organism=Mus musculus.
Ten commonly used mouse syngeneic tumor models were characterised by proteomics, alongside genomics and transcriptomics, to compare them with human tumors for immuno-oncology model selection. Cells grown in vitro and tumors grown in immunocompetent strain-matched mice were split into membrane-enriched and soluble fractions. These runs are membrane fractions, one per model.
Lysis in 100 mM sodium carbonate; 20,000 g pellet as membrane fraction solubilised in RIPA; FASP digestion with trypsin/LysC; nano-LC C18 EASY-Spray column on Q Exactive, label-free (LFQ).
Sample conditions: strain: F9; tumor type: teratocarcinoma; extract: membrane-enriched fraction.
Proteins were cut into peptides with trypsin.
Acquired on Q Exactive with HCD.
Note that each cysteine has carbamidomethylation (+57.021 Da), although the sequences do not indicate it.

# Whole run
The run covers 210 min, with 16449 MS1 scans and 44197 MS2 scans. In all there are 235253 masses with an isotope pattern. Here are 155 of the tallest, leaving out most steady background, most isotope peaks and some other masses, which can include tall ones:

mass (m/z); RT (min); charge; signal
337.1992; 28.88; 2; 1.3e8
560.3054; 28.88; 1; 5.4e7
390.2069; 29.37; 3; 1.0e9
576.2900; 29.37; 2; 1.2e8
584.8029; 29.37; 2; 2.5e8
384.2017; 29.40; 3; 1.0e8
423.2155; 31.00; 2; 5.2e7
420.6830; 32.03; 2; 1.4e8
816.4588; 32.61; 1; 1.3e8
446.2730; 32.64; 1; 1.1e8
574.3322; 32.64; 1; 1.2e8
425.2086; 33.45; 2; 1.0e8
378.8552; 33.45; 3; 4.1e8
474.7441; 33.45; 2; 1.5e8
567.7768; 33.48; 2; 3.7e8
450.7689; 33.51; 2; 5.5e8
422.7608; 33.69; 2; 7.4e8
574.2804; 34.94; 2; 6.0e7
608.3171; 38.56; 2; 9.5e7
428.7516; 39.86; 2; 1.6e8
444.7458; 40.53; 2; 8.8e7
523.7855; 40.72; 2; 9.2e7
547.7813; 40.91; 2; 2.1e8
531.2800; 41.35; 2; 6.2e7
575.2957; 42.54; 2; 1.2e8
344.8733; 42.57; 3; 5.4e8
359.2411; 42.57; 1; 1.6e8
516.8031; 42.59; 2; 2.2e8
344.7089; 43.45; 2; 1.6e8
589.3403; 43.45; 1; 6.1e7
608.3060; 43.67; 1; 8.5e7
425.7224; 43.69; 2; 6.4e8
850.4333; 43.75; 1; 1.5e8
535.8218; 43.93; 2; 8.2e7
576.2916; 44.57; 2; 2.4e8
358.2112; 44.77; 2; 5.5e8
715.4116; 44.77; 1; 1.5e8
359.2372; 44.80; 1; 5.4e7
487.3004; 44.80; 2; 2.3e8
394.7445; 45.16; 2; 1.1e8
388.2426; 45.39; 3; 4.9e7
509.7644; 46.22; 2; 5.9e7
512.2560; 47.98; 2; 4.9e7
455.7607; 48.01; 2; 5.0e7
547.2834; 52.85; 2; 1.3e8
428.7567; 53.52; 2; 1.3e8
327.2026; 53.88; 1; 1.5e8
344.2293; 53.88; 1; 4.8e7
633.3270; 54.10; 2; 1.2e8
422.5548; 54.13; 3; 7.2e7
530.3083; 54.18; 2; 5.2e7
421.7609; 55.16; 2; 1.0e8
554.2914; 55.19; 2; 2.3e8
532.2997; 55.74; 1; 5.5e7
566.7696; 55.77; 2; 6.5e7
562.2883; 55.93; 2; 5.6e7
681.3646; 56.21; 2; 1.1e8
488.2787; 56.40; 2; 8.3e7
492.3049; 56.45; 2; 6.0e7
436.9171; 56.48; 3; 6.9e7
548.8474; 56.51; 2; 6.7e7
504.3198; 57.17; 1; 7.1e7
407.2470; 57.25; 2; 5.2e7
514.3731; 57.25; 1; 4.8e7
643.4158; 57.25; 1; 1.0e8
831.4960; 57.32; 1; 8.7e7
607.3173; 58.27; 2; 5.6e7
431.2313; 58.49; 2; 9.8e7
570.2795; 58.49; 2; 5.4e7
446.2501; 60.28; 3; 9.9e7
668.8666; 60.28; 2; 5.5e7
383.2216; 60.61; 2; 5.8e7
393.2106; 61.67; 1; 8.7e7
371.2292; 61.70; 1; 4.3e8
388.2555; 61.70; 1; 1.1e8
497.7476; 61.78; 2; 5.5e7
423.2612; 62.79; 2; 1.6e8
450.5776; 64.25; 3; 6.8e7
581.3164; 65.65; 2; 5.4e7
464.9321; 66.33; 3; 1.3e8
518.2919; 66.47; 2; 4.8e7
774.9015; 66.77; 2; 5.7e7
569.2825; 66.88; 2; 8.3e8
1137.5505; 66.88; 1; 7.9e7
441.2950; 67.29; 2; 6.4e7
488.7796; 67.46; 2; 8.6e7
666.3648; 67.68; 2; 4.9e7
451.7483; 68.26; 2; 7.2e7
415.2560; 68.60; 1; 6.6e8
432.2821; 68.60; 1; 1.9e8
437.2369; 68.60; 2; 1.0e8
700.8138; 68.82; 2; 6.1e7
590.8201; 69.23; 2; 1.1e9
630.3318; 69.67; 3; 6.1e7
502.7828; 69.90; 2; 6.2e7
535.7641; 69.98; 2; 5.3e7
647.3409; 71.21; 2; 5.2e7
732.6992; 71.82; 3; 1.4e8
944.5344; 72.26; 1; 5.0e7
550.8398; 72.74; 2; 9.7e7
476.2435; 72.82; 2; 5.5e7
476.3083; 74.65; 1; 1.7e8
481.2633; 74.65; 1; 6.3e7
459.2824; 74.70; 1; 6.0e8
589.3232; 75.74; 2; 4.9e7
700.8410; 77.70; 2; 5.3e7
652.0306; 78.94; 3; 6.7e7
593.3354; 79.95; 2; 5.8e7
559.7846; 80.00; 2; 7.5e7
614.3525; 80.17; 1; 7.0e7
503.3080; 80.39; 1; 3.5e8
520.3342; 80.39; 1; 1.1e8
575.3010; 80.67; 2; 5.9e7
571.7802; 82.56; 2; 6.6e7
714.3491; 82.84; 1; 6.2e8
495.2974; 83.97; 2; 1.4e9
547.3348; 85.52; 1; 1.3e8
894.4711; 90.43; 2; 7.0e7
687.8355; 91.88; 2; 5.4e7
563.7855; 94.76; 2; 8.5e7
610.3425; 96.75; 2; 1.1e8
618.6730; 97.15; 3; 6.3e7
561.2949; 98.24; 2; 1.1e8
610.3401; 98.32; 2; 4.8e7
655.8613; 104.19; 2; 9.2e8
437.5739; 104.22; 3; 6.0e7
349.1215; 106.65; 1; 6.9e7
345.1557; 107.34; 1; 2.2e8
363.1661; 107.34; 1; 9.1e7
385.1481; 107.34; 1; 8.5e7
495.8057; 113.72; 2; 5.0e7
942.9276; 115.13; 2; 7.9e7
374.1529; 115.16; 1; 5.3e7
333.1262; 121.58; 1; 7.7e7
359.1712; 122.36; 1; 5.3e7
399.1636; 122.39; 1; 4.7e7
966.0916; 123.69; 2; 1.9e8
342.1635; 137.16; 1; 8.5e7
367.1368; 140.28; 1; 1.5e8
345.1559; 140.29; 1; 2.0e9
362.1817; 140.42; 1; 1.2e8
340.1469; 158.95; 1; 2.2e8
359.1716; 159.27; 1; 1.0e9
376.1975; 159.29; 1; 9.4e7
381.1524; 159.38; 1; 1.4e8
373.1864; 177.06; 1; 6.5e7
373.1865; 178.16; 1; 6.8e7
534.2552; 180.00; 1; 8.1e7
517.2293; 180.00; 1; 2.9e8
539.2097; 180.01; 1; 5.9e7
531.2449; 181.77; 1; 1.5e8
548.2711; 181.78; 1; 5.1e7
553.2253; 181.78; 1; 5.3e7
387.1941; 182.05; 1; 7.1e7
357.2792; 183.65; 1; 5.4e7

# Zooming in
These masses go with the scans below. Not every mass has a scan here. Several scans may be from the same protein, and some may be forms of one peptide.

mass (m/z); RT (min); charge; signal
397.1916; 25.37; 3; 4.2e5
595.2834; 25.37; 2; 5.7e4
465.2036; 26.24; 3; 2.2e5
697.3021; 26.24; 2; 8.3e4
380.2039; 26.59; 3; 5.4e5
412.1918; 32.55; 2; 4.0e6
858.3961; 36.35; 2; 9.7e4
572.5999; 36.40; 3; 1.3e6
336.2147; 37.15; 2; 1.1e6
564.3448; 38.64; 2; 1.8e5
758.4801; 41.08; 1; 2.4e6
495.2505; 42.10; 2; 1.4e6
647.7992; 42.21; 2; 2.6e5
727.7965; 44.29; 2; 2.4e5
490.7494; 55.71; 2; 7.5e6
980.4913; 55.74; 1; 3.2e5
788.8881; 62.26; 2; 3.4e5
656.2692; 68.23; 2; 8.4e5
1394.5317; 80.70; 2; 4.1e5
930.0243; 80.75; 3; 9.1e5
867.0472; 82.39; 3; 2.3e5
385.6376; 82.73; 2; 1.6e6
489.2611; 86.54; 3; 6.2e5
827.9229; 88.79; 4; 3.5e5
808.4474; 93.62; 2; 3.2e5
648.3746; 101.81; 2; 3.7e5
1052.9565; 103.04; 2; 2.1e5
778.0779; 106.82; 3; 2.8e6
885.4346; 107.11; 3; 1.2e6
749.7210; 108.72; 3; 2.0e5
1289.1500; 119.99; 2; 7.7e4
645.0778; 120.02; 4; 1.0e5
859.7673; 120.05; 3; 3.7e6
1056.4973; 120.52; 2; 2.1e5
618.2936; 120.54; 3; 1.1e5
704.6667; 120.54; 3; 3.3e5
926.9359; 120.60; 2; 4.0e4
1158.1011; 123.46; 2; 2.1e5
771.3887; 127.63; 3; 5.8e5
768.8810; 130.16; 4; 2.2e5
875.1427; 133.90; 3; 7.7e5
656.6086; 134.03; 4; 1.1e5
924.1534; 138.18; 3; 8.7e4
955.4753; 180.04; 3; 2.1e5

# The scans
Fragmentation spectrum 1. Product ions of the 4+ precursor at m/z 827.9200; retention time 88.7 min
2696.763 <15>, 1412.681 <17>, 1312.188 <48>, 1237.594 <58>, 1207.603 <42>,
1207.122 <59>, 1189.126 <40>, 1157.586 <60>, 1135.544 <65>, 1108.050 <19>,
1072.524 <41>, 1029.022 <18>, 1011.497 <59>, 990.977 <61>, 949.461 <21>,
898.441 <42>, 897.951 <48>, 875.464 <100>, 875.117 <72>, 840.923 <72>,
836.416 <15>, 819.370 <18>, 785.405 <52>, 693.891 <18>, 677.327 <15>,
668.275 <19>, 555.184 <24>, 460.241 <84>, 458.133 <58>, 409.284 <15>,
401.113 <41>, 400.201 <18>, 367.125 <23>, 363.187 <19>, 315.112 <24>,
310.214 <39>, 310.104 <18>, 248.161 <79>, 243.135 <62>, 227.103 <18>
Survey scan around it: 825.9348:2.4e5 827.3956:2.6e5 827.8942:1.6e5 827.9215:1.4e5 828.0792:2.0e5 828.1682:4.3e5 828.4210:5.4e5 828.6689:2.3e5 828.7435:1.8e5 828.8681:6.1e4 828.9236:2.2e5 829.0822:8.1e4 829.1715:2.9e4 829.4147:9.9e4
Peak annotations: [(227.103, "int EP"), (248.161, "y2"), (310.214, "int PIV"), (315.112, "int CGP"), (363.187, "y3"), (401.113, "b3-H2O"), (409.284, "int PIVV"), (458.133, "b4-H2O"), (460.241, "y4"), (555.184, "b5-H2O"), (668.275, "b6-H2O"), (785.405, "y7"), (875.117, "y25 3+"), (1011.497, "y9"), (1029.022, "y19 2+"), (1072.524, "y20 2+"), (1108.050, "y21 2+"), (1157.586, "y22 2+"), (1207.122, "y23 2+"), (1237.594, "y11"), (1312.188, "y25 2+")]
Candidate: EECGPLPIVVASPHGALSKEPEPEPEVPDTK
Confidence: good, 90%

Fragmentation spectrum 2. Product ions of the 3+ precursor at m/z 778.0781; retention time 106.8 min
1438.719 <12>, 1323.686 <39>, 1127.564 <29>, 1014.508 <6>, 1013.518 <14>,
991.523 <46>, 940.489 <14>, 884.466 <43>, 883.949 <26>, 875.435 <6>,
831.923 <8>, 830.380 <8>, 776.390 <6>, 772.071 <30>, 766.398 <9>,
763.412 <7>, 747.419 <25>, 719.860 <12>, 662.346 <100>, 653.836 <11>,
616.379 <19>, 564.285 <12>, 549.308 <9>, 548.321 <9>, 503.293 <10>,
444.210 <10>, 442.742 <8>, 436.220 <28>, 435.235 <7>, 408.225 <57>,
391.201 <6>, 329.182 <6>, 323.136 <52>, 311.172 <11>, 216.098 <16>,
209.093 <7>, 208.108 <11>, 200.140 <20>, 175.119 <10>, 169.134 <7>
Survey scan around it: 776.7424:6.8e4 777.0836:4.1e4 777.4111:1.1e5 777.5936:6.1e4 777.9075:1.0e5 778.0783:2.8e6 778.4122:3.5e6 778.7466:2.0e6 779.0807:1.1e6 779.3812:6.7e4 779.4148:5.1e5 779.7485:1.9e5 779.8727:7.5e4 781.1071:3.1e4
Peak annotations: [(175.119, "y1"), (208.108, "b2-H2O"), (209.093, "b2-NH3"), (216.098, "int SQ"), (311.172, "int PVN"), (323.136, "b3-NH3"), (329.182, "int ISQ"), (435.235, "b4-H2O"), (436.220, "b4-NH3"), (442.742, "y7 2+"), (444.210, "int SQLD"), (503.293, "y4"), (548.321, "b5-H2O"), (549.308, "b5-NH3"), (564.285, "y9 2+"), (616.379, "y5"), (653.836, "y11-NH3 2+"), (662.346, "y11 2+"), (719.860, "y12 2+"), (747.419, "y6"), (763.412, "b7-H2O"), (772.071, "p-H2O 3+"), (831.923, "y14-NH3 2+"), (875.435, "y15-NH3 2+"), (883.949, "y15 2+"), (940.489, "y16 2+"), (991.523, "b9-H2O"), (1013.518, "y8"), (1127.564, "y9"), (1323.686, "y11"), (1438.719, "y12")]
Candidate: QPNIISQLDPVNEHMLNTIR
Confidence: firm, 99%

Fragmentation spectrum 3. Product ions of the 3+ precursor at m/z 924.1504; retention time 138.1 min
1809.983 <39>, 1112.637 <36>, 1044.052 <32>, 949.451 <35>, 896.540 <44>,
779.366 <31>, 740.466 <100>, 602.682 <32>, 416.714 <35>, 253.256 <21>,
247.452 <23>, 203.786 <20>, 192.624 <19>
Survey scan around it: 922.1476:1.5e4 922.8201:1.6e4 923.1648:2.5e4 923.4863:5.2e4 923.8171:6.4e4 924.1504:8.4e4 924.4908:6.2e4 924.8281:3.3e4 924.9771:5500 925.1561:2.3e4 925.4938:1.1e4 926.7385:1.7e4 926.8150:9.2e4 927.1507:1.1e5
Peak annotations: [(740.466, "y6"), (896.540, "y8"), (1112.637, "y10")]
Candidate: WQGLVQPEACVTTWDTGVPLELLR via the M+2 peak
Confidence: tentative, 60%
Next best: another sequence or form, tentative, 40%

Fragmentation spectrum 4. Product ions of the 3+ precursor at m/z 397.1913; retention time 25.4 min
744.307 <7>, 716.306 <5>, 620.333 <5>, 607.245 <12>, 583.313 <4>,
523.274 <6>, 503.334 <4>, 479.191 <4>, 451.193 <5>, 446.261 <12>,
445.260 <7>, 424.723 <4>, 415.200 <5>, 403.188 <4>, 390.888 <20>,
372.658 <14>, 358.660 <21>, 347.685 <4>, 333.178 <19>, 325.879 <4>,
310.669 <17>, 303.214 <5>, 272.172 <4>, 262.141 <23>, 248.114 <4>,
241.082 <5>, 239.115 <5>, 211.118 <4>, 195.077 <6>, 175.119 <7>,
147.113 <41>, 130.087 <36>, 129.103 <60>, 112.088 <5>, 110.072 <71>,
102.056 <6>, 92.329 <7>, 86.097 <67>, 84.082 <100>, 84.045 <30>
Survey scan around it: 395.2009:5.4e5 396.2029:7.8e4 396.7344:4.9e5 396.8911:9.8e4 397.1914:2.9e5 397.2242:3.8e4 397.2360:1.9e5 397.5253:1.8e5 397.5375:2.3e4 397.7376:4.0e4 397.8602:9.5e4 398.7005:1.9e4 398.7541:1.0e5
Peak annotations: [(84.045, "a1"), (84.082, "imm K-NH3"), (86.097, "imm L/I"), (102.056, "imm E"), (110.072, "imm H"), (129.103, "y1-H2O"), (130.087, "y1-NH3"), (147.113, "y1"), (211.118, "int TH-CO"), (239.115, "int TH"), (241.082, "b2"), (262.141, "y2"), (333.178, "y3"), (372.658, "b6 2+"), (403.188, "int HQH"), (424.723, "y7 2+"), (446.261, "y4"), (451.193, "a4"), (479.191, "b4"), (607.245, "b5"), (744.307, "b6")]
Candidate: [Gln->pyro-Glu]-QETHQHLADK
Confidence: good, 90%

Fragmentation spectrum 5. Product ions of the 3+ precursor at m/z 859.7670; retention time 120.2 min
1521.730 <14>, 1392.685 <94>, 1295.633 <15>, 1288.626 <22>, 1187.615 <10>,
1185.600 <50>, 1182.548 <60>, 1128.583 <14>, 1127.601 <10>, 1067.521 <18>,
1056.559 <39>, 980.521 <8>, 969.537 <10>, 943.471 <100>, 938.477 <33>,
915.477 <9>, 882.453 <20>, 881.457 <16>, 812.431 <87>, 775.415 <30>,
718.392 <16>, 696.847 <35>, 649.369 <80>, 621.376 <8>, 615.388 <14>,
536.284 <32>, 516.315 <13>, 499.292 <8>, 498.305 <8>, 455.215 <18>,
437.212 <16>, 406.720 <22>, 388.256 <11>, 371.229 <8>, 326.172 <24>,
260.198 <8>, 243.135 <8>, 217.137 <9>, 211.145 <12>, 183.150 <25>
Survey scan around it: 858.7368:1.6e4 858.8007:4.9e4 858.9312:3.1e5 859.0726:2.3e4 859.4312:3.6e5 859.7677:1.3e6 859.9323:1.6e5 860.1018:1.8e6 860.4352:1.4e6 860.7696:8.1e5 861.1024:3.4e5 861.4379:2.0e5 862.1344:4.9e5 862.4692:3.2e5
Peak annotations: [(183.150, "int PI-CO"), (211.145, "int PI"), (243.135, "int LE"), (260.198, "y2"), (326.172, "int PID"), (371.229, "y3-NH3"), (388.256, "y3"), (406.720, "b7 2+"), (437.212, "b4"), (455.215, "int EPID"), (498.305, "y4-H2O"), (499.292, "y4-NH3"), (516.315, "y4"), (536.284, "b5"), (615.388, "y5"), (621.376, "a6"), (649.369, "b6"), (696.847, "y11 2+"), (775.415, "y6"), (812.431, "b7"), (915.477, "a8"), (938.477, "y7"), (943.471, "b8"), (1056.559, "b9"), (1067.521, "y8"), (1182.548, "y9"), (1185.600, "b10"), (1295.633, "y10"), (1392.685, "y11"), (1521.730, "y12")]
Candidate: HGLEVIYMIEPIDEYCVQQLK
Confidence: firm, 99%

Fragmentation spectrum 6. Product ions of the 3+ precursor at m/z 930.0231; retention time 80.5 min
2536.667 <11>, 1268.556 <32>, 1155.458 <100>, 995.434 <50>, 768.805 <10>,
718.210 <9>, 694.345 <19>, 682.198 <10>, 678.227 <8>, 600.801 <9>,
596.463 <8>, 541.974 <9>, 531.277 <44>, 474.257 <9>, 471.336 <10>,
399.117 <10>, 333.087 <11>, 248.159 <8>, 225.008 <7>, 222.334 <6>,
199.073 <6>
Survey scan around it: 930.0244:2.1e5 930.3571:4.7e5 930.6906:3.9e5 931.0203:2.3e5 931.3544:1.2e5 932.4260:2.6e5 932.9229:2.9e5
Peak annotations: [(248.159, "y2"), (333.087, "int CGD"), (399.117, "b4-H2O"), (474.257, "y4"), (531.277, "y5"), (694.345, "y6"), (718.210, "b7"), (995.434, "y9"), (1155.458, "y10"), (1268.556, "y11")]
Candidate: EDDGGEDDDANCNLICGDEYGPETK
Confidence: good, 90%

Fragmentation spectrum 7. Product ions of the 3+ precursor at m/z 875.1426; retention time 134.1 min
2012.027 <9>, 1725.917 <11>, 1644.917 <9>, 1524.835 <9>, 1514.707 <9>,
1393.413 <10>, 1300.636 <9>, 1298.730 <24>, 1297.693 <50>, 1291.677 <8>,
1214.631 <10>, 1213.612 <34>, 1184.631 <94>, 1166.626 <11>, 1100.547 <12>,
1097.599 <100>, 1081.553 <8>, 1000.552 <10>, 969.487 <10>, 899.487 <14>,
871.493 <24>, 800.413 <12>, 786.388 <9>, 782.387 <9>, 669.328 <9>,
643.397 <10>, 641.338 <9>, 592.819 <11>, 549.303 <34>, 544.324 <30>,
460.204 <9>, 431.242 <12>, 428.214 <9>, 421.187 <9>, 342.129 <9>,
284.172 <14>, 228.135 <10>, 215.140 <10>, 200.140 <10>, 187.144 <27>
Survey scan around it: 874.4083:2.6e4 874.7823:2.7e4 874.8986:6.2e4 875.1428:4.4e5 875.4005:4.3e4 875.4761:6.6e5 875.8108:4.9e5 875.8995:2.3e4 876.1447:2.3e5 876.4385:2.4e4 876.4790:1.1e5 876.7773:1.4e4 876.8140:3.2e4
Peak annotations: [(187.144, "a2"), (200.140, "int NL-CO"), (215.140, "b2"), (228.135, "int NL"), (284.172, "y2"), (342.129, "int PED"), (428.214, "int AENL"), (431.242, "y3"), (544.324, "y4"), (549.303, "y9 2+"), (592.819, "y10 2+"), (643.397, "y5"), (669.328, "b7-H2O"), (800.413, "b8"), (871.493, "y7"), (899.487, "b9"), (1000.552, "y8"), (1081.553, "b11-H2O"), (1097.599, "y9"), (1166.626, "y10-H2O"), (1184.631, "y10"), (1213.612, "b12"), (1297.693, "y11"), (1524.835, "y13")]
Candidate: LTGSDVNLVAENLLSPEDIVLFHK
Confidence: firm, 99%

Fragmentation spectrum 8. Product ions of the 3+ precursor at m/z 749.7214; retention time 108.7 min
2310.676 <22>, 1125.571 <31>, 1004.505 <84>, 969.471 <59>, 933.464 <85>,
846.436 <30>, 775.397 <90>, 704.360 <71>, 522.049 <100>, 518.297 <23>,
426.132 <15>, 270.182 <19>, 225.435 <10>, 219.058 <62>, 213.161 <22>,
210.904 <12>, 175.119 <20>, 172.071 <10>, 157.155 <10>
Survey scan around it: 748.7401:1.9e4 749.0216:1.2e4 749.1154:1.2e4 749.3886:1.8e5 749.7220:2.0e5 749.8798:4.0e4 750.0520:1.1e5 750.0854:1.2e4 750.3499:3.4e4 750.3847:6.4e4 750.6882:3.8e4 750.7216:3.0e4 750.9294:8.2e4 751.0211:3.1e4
Peak annotations: none
Candidate: no peptide assigned

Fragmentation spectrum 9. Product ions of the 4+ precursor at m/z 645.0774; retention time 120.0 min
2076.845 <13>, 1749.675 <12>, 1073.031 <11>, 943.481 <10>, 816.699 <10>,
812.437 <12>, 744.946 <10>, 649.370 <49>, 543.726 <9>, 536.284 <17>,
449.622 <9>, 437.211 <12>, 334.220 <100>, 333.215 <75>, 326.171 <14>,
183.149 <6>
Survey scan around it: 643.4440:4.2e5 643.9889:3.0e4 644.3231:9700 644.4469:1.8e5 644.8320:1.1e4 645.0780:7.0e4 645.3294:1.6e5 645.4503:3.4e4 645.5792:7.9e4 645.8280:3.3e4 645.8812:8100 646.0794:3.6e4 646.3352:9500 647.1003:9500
The same neutral mass as scan 5, at another charge and at about the same time. The peaks in common include scan 5's b4, b5, b6, b7 and b8.
Peak annotations: [(326.171, "int PID"), (437.211, "b4"), (536.284, "b5"), (649.370, "b6"), (812.437, "b7"), (943.481, "b8")]
Candidate: HGLEVIYMIEPIDEYCVQQLK
Confidence: good, 90%

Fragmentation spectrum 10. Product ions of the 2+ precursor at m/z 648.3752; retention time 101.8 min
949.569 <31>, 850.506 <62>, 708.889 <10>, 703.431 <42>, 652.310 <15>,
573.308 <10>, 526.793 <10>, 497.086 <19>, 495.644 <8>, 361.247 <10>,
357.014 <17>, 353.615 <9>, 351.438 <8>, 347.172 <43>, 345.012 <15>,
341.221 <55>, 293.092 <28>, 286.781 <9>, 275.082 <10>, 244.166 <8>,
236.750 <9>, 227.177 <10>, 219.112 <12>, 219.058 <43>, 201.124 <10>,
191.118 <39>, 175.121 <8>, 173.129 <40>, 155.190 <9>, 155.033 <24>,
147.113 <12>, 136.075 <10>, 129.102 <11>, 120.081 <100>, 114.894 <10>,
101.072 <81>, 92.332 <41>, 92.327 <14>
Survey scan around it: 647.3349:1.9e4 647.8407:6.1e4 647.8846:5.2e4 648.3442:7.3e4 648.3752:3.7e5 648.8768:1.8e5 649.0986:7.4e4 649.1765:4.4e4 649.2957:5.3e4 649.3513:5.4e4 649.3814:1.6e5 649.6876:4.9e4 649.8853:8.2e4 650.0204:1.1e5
Peak annotations: [(101.072, "imm Q"), (120.081, "imm F"), (129.102, "y1-H2O"), (147.113, "y1"), (191.118, "a2"), (219.112, "b2"), (347.172, "b3"), (361.247, "y3"), (703.431, "y7"), (850.506, "y8"), (949.569, "y9")]
Candidate: FAQVFGTLATLK
Confidence: firm, 99%

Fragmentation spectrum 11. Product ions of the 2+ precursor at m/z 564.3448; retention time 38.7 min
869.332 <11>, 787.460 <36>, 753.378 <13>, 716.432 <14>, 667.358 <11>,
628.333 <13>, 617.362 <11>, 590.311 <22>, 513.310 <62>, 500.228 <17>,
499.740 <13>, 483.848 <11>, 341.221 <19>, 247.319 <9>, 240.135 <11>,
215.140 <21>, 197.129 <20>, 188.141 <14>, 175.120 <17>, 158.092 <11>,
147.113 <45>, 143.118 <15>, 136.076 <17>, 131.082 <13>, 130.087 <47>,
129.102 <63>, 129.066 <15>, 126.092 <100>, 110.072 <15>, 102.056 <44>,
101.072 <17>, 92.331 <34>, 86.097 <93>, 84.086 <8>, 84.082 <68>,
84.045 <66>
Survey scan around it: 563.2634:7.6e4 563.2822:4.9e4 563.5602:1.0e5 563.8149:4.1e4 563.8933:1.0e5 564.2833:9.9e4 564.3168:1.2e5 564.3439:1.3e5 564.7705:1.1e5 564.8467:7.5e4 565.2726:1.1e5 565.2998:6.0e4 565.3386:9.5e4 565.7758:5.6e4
Peak annotations: [(84.045, "imm E-H2O"), (86.097, "imm L/I"), (101.072, "a1"), (102.056, "imm E"), (158.092, "y1-NH3"), (175.120, "y1"), (341.221, "b3"), (617.362, "y5"), (716.432, "y6"), (787.460, "y7")]
Candidate: QVLAVVTIER
Confidence: good, 90%

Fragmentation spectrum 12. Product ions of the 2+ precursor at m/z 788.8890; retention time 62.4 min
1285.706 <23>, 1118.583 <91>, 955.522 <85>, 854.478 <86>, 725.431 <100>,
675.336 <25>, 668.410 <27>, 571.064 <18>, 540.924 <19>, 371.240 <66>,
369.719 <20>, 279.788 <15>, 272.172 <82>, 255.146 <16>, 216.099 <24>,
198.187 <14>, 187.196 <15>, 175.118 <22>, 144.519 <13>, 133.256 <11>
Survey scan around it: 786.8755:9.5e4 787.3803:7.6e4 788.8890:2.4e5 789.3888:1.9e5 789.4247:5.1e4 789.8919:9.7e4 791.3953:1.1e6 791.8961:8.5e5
Peak annotations: [(175.118, "y1"), (216.099, "b2"), (255.146, "y2-NH3"), (272.172, "y2"), (371.240, "y3"), (668.410, "y6"), (725.431, "y7"), (854.478, "y8"), (955.522, "y9"), (1118.583, "y10")]
Candidate: NTNEYTEGPTVVPR
Confidence: firm, 99%

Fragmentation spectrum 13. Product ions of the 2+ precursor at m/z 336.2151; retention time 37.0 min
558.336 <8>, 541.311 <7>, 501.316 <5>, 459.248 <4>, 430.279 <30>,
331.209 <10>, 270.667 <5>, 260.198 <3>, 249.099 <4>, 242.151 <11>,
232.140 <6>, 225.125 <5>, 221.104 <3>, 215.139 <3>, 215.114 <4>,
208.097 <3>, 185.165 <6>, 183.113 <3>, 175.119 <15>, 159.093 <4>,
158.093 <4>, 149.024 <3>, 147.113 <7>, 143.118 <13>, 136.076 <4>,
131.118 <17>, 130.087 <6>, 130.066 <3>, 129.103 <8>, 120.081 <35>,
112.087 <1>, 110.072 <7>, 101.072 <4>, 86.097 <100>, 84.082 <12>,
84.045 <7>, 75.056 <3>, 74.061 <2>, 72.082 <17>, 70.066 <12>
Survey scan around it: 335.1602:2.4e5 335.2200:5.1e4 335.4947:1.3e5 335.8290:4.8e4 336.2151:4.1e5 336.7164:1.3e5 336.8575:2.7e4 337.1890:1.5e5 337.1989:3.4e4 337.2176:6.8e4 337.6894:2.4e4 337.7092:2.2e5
Peak annotations: [(72.082, "imm V"), (86.097, "imm L/I"), (112.087, "imm R-NH3"), (143.118, "a2"), (158.093, "y1-NH3"), (175.119, "y1"), (242.151, "b3"), (430.279, "y4"), (501.316, "y5")]
Candidate: GLAGVVR
Confidence: tentative, 40%
Next best: another sequence or form, tentative, 60%

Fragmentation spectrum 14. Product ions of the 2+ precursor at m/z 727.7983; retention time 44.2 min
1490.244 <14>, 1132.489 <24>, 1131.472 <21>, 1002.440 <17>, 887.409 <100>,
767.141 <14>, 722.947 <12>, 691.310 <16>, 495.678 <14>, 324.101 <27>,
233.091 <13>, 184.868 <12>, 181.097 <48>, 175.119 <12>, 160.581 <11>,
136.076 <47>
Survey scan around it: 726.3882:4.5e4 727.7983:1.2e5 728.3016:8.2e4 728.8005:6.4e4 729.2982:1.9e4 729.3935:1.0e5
Peak annotations: [(136.076, "imm Y"), (175.119, "y1"), (324.101, "b2"), (887.409, "y7"), (1002.440, "y8"), (1131.472, "y9")]
Candidate: YCEDPVNCNQR
Confidence: good, 90%

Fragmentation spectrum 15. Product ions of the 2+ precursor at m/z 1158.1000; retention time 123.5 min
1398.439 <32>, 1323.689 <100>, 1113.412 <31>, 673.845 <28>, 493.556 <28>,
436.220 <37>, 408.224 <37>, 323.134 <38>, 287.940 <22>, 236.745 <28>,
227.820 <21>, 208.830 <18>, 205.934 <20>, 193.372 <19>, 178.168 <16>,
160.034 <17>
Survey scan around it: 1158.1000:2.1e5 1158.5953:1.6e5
Peak annotations: [(323.134, "b3"), (408.224, "a4"), (436.220, "b4"), (1323.689, "y11")]
Candidate: [Gln->pyro-Glu]-QPNIISQLDPVNEHMLNTIR
Confidence: tentative, 60%
Next best: another sequence or form, tentative, 40%

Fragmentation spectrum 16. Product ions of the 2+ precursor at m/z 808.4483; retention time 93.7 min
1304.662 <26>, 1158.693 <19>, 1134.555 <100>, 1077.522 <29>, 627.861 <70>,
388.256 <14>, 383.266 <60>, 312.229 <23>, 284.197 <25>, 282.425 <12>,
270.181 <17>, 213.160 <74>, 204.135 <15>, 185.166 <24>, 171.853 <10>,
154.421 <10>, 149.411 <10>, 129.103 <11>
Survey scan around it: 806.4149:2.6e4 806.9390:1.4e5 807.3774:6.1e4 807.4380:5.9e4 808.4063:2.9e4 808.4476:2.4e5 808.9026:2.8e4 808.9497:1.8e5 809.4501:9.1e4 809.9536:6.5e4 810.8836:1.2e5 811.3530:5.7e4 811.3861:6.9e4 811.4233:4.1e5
Peak annotations: [(129.103, "y1-H2O"), (185.166, "a2"), (204.135, "y2"), (213.160, "b2"), (270.181, "int VAV"), (284.197, "int LVA"), (312.229, "b3"), (383.266, "b4"), (388.256, "y4"), (1134.555, "y13"), (1304.662, "y15")]
Candidate: VLVAVGN[Deamidated]GNGAAGFAIGK
Confidence: tentative, 50%
Next best: VLVAVGNGN[Deamidated]GAAGFAIGK, speculative, 35%; another sequence or form, speculative, 15%
These differ only in where the modification sits.

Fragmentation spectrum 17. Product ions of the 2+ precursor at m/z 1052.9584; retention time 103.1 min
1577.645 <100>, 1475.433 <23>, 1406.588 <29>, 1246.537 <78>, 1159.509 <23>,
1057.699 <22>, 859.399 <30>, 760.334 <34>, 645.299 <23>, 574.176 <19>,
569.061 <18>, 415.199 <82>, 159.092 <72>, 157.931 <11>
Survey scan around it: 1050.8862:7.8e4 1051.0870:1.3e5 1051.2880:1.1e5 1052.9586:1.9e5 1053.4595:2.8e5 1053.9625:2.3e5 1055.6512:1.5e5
Peak annotations: [(159.092, "imm W"), (415.199, "b3"), (645.299, "y5"), (760.334, "y6"), (859.399, "b7"), (1159.509, "y10"), (1246.537, "y11"), (1406.588, "y12"), (1577.645, "y14")]
Candidate: LDWLGNCSGLNDDSYGYR
Confidence: good, 90%

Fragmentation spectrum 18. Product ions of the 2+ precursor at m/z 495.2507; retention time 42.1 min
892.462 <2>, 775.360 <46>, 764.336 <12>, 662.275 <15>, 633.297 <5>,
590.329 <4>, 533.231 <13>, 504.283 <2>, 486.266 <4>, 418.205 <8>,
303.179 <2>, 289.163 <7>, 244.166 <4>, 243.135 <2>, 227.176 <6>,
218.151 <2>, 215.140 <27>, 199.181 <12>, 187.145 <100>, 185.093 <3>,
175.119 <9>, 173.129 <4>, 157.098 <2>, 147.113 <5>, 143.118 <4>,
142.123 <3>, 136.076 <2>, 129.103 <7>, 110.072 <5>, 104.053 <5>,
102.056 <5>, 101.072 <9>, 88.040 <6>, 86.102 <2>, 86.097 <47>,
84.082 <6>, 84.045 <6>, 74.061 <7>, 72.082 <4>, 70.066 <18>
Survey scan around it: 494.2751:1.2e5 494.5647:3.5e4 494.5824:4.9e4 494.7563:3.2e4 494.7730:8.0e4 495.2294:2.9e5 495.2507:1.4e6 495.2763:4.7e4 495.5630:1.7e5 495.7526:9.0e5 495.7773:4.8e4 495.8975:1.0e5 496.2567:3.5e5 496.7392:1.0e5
Peak annotations: [(74.061, "a1"), (84.045, "imm E-H2O"), (86.097, "imm L/I"), (88.040, "imm D"), (102.056, "imm E"), (175.119, "y1"), (187.145, "a2"), (199.181, "int IL-CO"), (215.140, "b2"), (227.176, "int IL"), (243.135, "int LE"), (289.163, "y2"), (418.205, "y3"), (533.231, "y4"), (662.275, "y5"), (775.360, "y6")]
Candidate: TILEDENR
Confidence: firm, 99%

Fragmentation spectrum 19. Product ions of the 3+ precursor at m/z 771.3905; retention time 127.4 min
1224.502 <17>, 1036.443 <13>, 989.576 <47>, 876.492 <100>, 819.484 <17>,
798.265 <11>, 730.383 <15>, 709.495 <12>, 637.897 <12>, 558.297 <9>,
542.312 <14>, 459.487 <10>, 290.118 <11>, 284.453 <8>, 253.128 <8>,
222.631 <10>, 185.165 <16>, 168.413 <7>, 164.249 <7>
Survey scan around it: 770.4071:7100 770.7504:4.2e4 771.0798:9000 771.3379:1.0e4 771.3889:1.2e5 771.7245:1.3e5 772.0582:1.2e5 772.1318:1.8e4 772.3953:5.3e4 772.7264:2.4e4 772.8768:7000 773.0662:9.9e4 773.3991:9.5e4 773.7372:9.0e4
Peak annotations: [(185.165, "a2"), (290.118, "int TMG"), (819.484, "y8"), (876.492, "y9"), (989.576, "y10"), (1036.443, "b10"), (1224.502, "b12")]
Candidate: IVDDCGGAFTMGVIGGGVFQAIK
Confidence: tentative, 60%
Next best: another sequence or form, tentative, 40%

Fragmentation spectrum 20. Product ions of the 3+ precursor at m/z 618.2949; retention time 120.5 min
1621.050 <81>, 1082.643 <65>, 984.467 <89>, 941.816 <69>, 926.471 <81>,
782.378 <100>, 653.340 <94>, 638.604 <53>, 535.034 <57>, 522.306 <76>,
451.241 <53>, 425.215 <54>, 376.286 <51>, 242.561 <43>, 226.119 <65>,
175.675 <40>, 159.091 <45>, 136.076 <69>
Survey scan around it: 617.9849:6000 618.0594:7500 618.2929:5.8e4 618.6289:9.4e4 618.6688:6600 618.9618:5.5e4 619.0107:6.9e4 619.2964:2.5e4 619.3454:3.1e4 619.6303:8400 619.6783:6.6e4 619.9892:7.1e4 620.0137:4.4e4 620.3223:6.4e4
Peak annotations: [(136.076, "imm Y"), (425.215, "int PQAQ"), (522.306, "y4"), (653.340, "y5"), (782.378, "y6"), (984.467, "y8")]
Candidate: SDPQAQLEAMEMYLAR
Confidence: good, 90%

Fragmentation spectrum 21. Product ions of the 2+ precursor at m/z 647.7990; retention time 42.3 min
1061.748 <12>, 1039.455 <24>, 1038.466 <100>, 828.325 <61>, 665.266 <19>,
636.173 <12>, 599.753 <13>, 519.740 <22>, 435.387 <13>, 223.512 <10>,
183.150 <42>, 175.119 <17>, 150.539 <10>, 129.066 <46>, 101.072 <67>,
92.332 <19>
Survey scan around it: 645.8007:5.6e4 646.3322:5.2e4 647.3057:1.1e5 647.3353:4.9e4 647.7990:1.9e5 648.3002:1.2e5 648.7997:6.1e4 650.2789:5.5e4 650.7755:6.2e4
Peak annotations: [(101.072, "a2"), (129.066, "b2"), (175.119, "y1"), (519.740, "y8 2+"), (665.266, "y5"), (828.325, "y6"), (1038.466, "y8")]
Candidate: AGQPIYECNSR
Confidence: firm, 99%

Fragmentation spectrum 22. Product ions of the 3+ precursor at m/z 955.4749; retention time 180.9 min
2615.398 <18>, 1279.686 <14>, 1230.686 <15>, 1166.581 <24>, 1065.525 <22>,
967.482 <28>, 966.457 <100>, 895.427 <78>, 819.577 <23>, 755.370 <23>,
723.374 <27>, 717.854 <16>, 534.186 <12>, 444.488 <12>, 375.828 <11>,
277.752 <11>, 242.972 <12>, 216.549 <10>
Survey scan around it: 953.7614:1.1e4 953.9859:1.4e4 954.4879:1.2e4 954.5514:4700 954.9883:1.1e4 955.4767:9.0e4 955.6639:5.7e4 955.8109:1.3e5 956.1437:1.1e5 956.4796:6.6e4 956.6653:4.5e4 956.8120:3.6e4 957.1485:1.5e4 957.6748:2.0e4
Peak annotations: none
Candidate: no confident match

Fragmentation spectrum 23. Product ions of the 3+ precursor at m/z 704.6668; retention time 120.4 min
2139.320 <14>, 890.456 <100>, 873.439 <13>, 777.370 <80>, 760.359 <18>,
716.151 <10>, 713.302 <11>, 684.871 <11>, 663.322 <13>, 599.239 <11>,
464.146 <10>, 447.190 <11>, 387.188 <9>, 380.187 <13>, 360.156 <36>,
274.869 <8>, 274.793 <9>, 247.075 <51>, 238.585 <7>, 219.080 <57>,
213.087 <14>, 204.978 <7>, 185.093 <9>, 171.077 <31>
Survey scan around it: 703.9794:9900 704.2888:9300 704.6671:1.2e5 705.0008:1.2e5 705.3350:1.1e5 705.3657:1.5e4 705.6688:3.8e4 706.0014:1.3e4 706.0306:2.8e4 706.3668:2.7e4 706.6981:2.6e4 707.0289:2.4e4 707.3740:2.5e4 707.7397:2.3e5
Peak annotations: [(185.093, "int SP"), (213.087, "int PD"), (219.080, "a2"), (247.075, "b2"), (360.156, "b3"), (380.187, "y6-H2O 2+"), (447.190, "int SPDF"), (663.322, "y5"), (760.359, "y13-NH3 2+"), (777.370, "y6"), (873.439, "y7-NH3"), (890.456, "y7")]
Candidate: DMLESPDFSTVLNTCLNR
Confidence: good, 90%

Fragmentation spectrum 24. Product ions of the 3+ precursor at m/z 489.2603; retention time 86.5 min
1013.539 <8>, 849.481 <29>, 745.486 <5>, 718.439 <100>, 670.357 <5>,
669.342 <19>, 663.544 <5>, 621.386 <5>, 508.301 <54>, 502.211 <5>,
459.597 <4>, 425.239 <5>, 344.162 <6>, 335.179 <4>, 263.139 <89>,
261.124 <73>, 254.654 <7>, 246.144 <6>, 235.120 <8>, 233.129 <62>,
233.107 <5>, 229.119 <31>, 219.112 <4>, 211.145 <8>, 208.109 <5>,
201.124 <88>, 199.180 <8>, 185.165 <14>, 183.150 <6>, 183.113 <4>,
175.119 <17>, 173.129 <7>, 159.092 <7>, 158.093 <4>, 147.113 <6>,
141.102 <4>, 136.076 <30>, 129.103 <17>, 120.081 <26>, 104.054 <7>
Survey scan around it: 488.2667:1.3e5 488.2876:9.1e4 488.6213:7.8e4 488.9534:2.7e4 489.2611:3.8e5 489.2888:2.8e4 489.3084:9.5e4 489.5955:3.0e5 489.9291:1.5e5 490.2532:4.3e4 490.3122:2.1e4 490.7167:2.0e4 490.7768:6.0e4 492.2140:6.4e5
Peak annotations: [(104.054, "imm M"), (136.076, "imm Y"), (158.093, "y1-NH3"), (175.119, "y1"), (183.150, "int PL-CO"), (201.124, "a2"), (211.145, "int PL"), (229.119, "b2"), (233.129, "int PY-CO"), (235.120, "int PH"), (246.144, "y4-NH3 2+"), (254.654, "y4 2+"), (261.124, "int PY"), (425.239, "y7 2+"), (508.301, "y4"), (621.386, "y5"), (718.439, "y6"), (849.481, "y7")]
Candidate: DLQPYMPLPHVR
Confidence: firm, 99%

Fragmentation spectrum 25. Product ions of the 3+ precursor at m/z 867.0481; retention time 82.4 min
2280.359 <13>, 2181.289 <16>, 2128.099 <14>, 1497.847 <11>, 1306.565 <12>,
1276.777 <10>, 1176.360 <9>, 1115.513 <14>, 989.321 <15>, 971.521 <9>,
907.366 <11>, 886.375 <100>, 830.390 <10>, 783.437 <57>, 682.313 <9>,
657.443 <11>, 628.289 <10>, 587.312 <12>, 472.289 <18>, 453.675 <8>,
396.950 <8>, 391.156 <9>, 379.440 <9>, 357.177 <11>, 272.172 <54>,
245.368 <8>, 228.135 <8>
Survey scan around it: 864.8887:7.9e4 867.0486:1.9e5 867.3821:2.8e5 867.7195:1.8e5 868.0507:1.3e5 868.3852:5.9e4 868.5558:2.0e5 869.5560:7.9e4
Peak annotations: [(228.135, "b2"), (272.172, "y2"), (357.177, "b3"), (472.289, "y4"), (587.312, "y5"), (628.289, "b6"), (682.313, "b7-NH3"), (783.437, "y7"), (886.375, "y19 2+"), (1115.513, "y10"), (1306.565, "b16-H2O")]
Candidate: NLEEAAAEPGGGGGGGCGCDPVDSIPR
Confidence: good, 90%

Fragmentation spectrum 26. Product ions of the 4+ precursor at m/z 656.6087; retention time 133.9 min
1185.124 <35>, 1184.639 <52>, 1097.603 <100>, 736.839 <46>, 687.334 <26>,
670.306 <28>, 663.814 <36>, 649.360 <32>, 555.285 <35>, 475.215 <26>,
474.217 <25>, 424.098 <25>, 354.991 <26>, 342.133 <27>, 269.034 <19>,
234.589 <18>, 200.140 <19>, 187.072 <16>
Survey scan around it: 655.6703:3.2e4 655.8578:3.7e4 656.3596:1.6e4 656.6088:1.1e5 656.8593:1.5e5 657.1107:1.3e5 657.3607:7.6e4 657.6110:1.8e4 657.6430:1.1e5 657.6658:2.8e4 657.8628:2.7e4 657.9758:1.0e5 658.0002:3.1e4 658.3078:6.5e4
Peak annotations: [(342.133, "int PED"), (474.217, "b5"), (555.285, "b6-H2O"), (649.360, "y11 2+"), (670.306, "b7-NH3"), (687.334, "b7"), (1097.603, "y9"), (1184.639, "y10")]
Candidate: LTGSDVNLVAENLLSPEDIVLFHK
Confidence: tentative, 60%
Next best: another sequence or form, tentative, 40%

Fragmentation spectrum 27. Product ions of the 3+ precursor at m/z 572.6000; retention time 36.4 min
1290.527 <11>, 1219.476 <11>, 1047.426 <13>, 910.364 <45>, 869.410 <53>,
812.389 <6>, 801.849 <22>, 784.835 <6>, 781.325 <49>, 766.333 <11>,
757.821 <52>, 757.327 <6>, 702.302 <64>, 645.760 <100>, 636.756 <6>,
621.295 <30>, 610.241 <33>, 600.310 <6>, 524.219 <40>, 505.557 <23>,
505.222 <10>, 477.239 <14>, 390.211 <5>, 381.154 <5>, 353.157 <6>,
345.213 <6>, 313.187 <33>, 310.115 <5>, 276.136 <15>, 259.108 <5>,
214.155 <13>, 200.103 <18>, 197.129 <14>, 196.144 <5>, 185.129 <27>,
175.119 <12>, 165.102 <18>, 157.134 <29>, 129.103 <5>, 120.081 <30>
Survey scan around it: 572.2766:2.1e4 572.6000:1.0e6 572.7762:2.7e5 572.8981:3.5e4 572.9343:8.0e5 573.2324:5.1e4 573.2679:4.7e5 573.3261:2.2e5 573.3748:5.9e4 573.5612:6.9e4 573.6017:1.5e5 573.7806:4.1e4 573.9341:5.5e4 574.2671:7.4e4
Peak annotations: [(157.134, "a2"), (175.119, "y1"), (185.129, "b2"), (200.103, "int AQ"), (310.115, "int GDH"), (313.187, "b3"), (381.154, "int AGDH"), (390.211, "y3"), (477.239, "y4"), (524.219, "y9 2+"), (610.241, "y11 2+"), (621.295, "y6"), (636.756, "y12-H2O 2+"), (645.760, "y12 2+"), (702.302, "y13 2+"), (757.327, "y14-H2O 2+"), (757.821, "y14-NH3 2+"), (766.333, "y14 2+"), (781.325, "y7"), (801.849, "y15 2+"), (910.364, "y8"), (1047.426, "y9"), (1219.476, "y11")]
Candidate: LAQIAGDHECGSSSQR
Confidence: firm, 99%

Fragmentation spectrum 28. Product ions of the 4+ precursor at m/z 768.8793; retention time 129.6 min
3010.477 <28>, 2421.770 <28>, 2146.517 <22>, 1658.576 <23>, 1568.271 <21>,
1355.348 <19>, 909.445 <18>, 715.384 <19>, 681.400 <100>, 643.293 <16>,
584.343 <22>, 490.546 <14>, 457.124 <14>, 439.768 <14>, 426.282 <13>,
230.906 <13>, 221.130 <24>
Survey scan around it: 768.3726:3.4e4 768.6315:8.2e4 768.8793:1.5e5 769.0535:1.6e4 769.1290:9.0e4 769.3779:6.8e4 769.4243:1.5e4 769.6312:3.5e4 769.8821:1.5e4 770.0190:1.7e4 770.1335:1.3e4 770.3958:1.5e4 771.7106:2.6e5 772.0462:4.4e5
Peak annotations: [(221.130, "a2"), (584.343, "y5"), (681.400, "y6"), (715.384, "y12 2+"), (909.445, "y15 2+")]
Candidate: TFPVQEYFLEDCIQMTQFIPPPKDK via the M+1 peak
Confidence: tentative, 50%
Next best: TFPVQ[Deamidated]EYFLEDCIQMTQFIPPPKDK, speculative, 10%; another sequence or form, tentative, 40%
Deamidation and a 13C precursor both add about 1 Da.

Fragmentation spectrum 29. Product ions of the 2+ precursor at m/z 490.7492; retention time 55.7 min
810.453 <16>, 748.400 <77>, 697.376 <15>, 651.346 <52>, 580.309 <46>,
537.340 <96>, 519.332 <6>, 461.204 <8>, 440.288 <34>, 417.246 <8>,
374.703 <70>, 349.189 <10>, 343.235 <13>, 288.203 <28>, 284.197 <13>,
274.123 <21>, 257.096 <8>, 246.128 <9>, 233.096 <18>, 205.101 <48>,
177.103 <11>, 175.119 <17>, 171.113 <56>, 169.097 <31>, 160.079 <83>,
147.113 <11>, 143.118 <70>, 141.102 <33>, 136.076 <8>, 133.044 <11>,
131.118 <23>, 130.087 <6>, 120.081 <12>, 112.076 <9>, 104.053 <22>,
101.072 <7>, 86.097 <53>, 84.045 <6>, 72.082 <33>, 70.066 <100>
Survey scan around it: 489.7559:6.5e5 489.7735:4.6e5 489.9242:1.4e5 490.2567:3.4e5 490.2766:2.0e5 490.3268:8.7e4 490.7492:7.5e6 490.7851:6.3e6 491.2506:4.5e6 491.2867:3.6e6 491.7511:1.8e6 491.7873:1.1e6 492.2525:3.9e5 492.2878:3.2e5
Peak annotations: [(70.066, "imm P"), (84.045, "imm E-H2O"), (86.097, "imm L/I"), (104.053, "imm M"), (136.076, "imm Y"), (141.102, "int PA-CO"), (169.097, "int PA"), (175.119, "y1"), (205.101, "a2"), (233.096, "b2"), (288.203, "y2"), (374.703, "y6 2+"), (417.246, "y3"), (461.204, "int PAYE"), (580.309, "y4"), (651.346, "y5"), (748.400, "y6")]
Candidate: MTPAYEIR
Confidence: firm, 99%
Further peaks fit a co-eluting peptide: AVLCPPPVK, 2+, precursor 490.79. Ions: y1 147.113, b2 171.113, b3 284.197, y3 343.235, y4 440.288, y5 537.340, y7 810.453

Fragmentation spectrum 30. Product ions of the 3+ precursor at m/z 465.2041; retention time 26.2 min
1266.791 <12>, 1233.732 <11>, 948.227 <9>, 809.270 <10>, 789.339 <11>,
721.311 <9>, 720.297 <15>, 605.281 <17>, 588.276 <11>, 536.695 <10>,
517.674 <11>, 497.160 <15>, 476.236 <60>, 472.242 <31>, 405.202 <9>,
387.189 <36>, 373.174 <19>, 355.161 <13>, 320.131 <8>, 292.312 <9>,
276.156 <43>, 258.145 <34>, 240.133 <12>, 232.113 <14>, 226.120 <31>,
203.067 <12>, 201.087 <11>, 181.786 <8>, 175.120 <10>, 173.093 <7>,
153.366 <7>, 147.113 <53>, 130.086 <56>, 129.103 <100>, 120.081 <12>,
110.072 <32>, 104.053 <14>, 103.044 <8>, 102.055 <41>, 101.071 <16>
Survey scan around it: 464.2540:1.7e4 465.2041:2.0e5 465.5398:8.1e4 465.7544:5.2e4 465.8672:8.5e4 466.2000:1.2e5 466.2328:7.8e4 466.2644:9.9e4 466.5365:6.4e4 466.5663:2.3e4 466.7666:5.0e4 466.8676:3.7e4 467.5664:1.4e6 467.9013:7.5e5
Peak annotations: [(102.055, "imm E"), (129.103, "y1-H2O"), (130.086, "y1-NH3"), (147.113, "y1"), (173.093, "int EA-CO"), (201.087, "int EA"), (203.067, "int SD"), (226.120, "b2-H2O"), (258.145, "y2-H2O"), (276.156, "y2"), (355.161, "b3-H2O"), (373.174, "b3"), (387.189, "y3-H2O"), (405.202, "y3"), (472.242, "b4"), (476.236, "y4"), (605.281, "y5"), (720.297, "y6"), (789.339, "b7")]
Candidate: DKEVSDDEAEEK
Confidence: firm, 99%

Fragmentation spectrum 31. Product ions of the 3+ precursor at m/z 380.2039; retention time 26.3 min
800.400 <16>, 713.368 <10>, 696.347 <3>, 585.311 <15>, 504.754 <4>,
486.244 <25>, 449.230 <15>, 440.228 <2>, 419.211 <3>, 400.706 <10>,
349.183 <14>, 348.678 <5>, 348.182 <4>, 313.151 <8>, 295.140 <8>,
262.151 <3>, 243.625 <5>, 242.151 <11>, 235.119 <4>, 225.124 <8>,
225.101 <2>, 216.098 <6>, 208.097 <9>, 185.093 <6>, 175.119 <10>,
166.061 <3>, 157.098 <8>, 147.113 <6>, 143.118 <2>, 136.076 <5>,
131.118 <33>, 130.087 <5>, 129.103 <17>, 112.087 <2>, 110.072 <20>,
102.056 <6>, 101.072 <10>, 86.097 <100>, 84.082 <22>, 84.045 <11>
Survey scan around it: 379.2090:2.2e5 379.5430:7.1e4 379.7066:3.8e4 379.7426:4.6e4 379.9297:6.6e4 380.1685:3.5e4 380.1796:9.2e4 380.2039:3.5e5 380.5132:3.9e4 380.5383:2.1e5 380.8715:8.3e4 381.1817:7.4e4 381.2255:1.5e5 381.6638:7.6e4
Peak annotations: [(84.045, "imm Q-NH3"), (86.097, "imm L/I"), (101.072, "imm Q"), (110.072, "imm H"), (112.087, "imm R-NH3"), (157.098, "int PS-CO"), (175.119, "y1"), (185.093, "int PS"), (216.098, "int SQ"), (225.124, "b2-NH3"), (242.151, "b2"), (243.625, "y4 2+"), (262.151, "y2"), (295.140, "int QPS-H2O"), (313.151, "int QPS"), (348.182, "y6-H2O 2+"), (348.678, "y6-NH3 2+"), (349.183, "y3"), (400.706, "y7 2+"), (440.228, "y8-H2O 2+"), (449.230, "y8 2+"), (486.244, "y4"), (504.754, "y9-NH3 2+"), (585.311, "y5"), (696.347, "y6-NH3"), (713.368, "y6"), (800.400, "y7")]
Candidate: LQPSQVHSSR
Confidence: firm, 99%

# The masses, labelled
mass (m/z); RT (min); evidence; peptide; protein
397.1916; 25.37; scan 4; [Gln->pyro-Glu]-QETHQHLADK; Mrps5
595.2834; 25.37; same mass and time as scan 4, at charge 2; [Gln->pyro-Glu]-QETHQHLADK; Mrps5
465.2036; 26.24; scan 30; DKEVSDDEAEEK; Hsp90aa1
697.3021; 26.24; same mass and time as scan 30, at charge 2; DKEVSDDEAEEK; Hsp90aa1
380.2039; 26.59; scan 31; LQPSQVHSSR; Spry2
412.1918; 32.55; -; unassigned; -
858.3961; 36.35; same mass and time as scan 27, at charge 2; LAQIAGDHECGSSSQR; Lemd3
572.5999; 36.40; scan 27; LAQIAGDHECGSSSQR; Lemd3
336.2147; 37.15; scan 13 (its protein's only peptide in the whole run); GLAGVVR (only a guess); Nur77, if the peptide is right (rests on one peptide)
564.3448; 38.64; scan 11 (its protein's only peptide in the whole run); QVLAVVTIER; Dnah7a (rests on one peptide)
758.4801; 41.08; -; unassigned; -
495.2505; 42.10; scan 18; TILEDENR; Ldlr
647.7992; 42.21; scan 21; AGQPIYECNSR; Suv39h1
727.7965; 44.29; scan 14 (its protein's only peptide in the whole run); YCEDPVNCNQR; Mkrn1 (rests on one peptide)
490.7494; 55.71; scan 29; MTPAYEIR; Dhx9
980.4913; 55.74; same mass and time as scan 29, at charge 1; MTPAYEIR; Dhx9
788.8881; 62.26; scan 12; NTNEYTEGPTVVPR; Spry2
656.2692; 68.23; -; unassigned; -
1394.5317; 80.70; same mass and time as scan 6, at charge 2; EDDGGEDDDANCNLICGDEYGPETK; Dhx9
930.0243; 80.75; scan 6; EDDGGEDDDANCNLICGDEYGPETK; Dhx9
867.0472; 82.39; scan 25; NLEEAAAEPGGGGGGGCGCDPVDSIPR; Lemd3
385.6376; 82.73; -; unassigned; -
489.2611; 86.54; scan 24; DLQPYMPLPHVR; Lemd3
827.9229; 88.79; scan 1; EECGPLPIVVASPHGALSKEPEPEPEVPDTK; Mrps5
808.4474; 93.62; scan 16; VLVAVGN[Deamidated]GNGAAGFAIGK (site uncertain); Mrps5
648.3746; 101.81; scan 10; FAQVFGTLATLK; Tmem186
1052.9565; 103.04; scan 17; LDWLGNCSGLNDDSYGYR; Atp1b1
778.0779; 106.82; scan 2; QPNIISQLDPVNEHMLNTIR; Dhx9
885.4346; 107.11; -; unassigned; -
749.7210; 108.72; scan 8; unassigned; -
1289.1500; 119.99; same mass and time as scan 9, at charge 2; HGLEVIYMIEPIDEYCVQQLK; Hsp90aa1
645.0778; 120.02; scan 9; HGLEVIYMIEPIDEYCVQQLK; Hsp90aa1
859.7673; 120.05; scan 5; HGLEVIYMIEPIDEYCVQQLK; Hsp90aa1
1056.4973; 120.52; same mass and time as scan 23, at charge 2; DMLESPDFSTVLNTCLNR; Pex3
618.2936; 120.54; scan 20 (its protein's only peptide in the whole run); SDPQAQLEAMEMYLAR; Fpgs (rests on one peptide)
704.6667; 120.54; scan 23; DMLESPDFSTVLNTCLNR; Pex3
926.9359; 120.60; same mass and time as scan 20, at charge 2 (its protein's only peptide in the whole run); SDPQAQLEAMEMYLAR; Fpgs (rests on one peptide)
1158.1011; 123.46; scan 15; [Gln->pyro-Glu]-QPNIISQLDPVNEHMLNTIR (uncertain); Dhx9, if the peptide is right
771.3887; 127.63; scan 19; IVDDCGGAFTMGVIGGGVFQAIK (uncertain); Timm17b, if the peptide is right
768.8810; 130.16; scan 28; TFPVQEYFLEDCIQMTQFIPPPKDK via the M+1 peak (uncertain); Dhx9, if the peptide is right
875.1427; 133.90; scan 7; LTGSDVNLVAENLLSPEDIVLFHK; Ldlr
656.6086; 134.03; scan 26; LTGSDVNLVAENLLSPEDIVLFHK (uncertain); Ldlr, if the peptide is right
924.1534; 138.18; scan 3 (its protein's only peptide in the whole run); WQGLVQPEACVTTWDTGVPLELLR via the M+2 peak (uncertain); Dhtkd1, if the peptide is right (rests on one peptide)
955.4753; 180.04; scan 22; unassigned; -

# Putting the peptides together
- Scans 1, 4 and 16: 3 peptides of Small ribosomal subunit protein uS5m (Mrps5, Q99N87). These scans cover residues 245-262, 358-367 and 377-407 of its 432 residues.
- Scans 2, 6 and 29: 3 peptides of ATP-dependent RNA helicase A (Dhx9, O70133). These scans cover residues 17-24, 599-623 and 1118-1137 of its 1380 residues. Scans 15 and 28 may belong here too.
- Scans 5, 9 and 30: 2 peptides of Heat shock protein HSP 90-alpha (Hsp90aa1, P07901). These scans cover residues 227-238 and 515-535 of its 733 residues.
- Scans 7 and 18: 2 peptides of Low-density lipoprotein receptor (Ldlr, P35951). These scans cover residues 597-604 and 634-657 of its 862 residues. Scan 26 may belong here too.
- Scans 12 and 31: 2 peptides of Protein sprouty homolog 2 (Spry2, Q9QXV8). These scans cover residues 51-64 and 94-103 of its 315 residues.
- Scans 24, 25 and 27: 3 peptides of Inner nuclear membrane protein Man1 (Lemd3, Q9WU40). These scans cover residues 340-366, 548-563 and 699-710 of its 921 residues.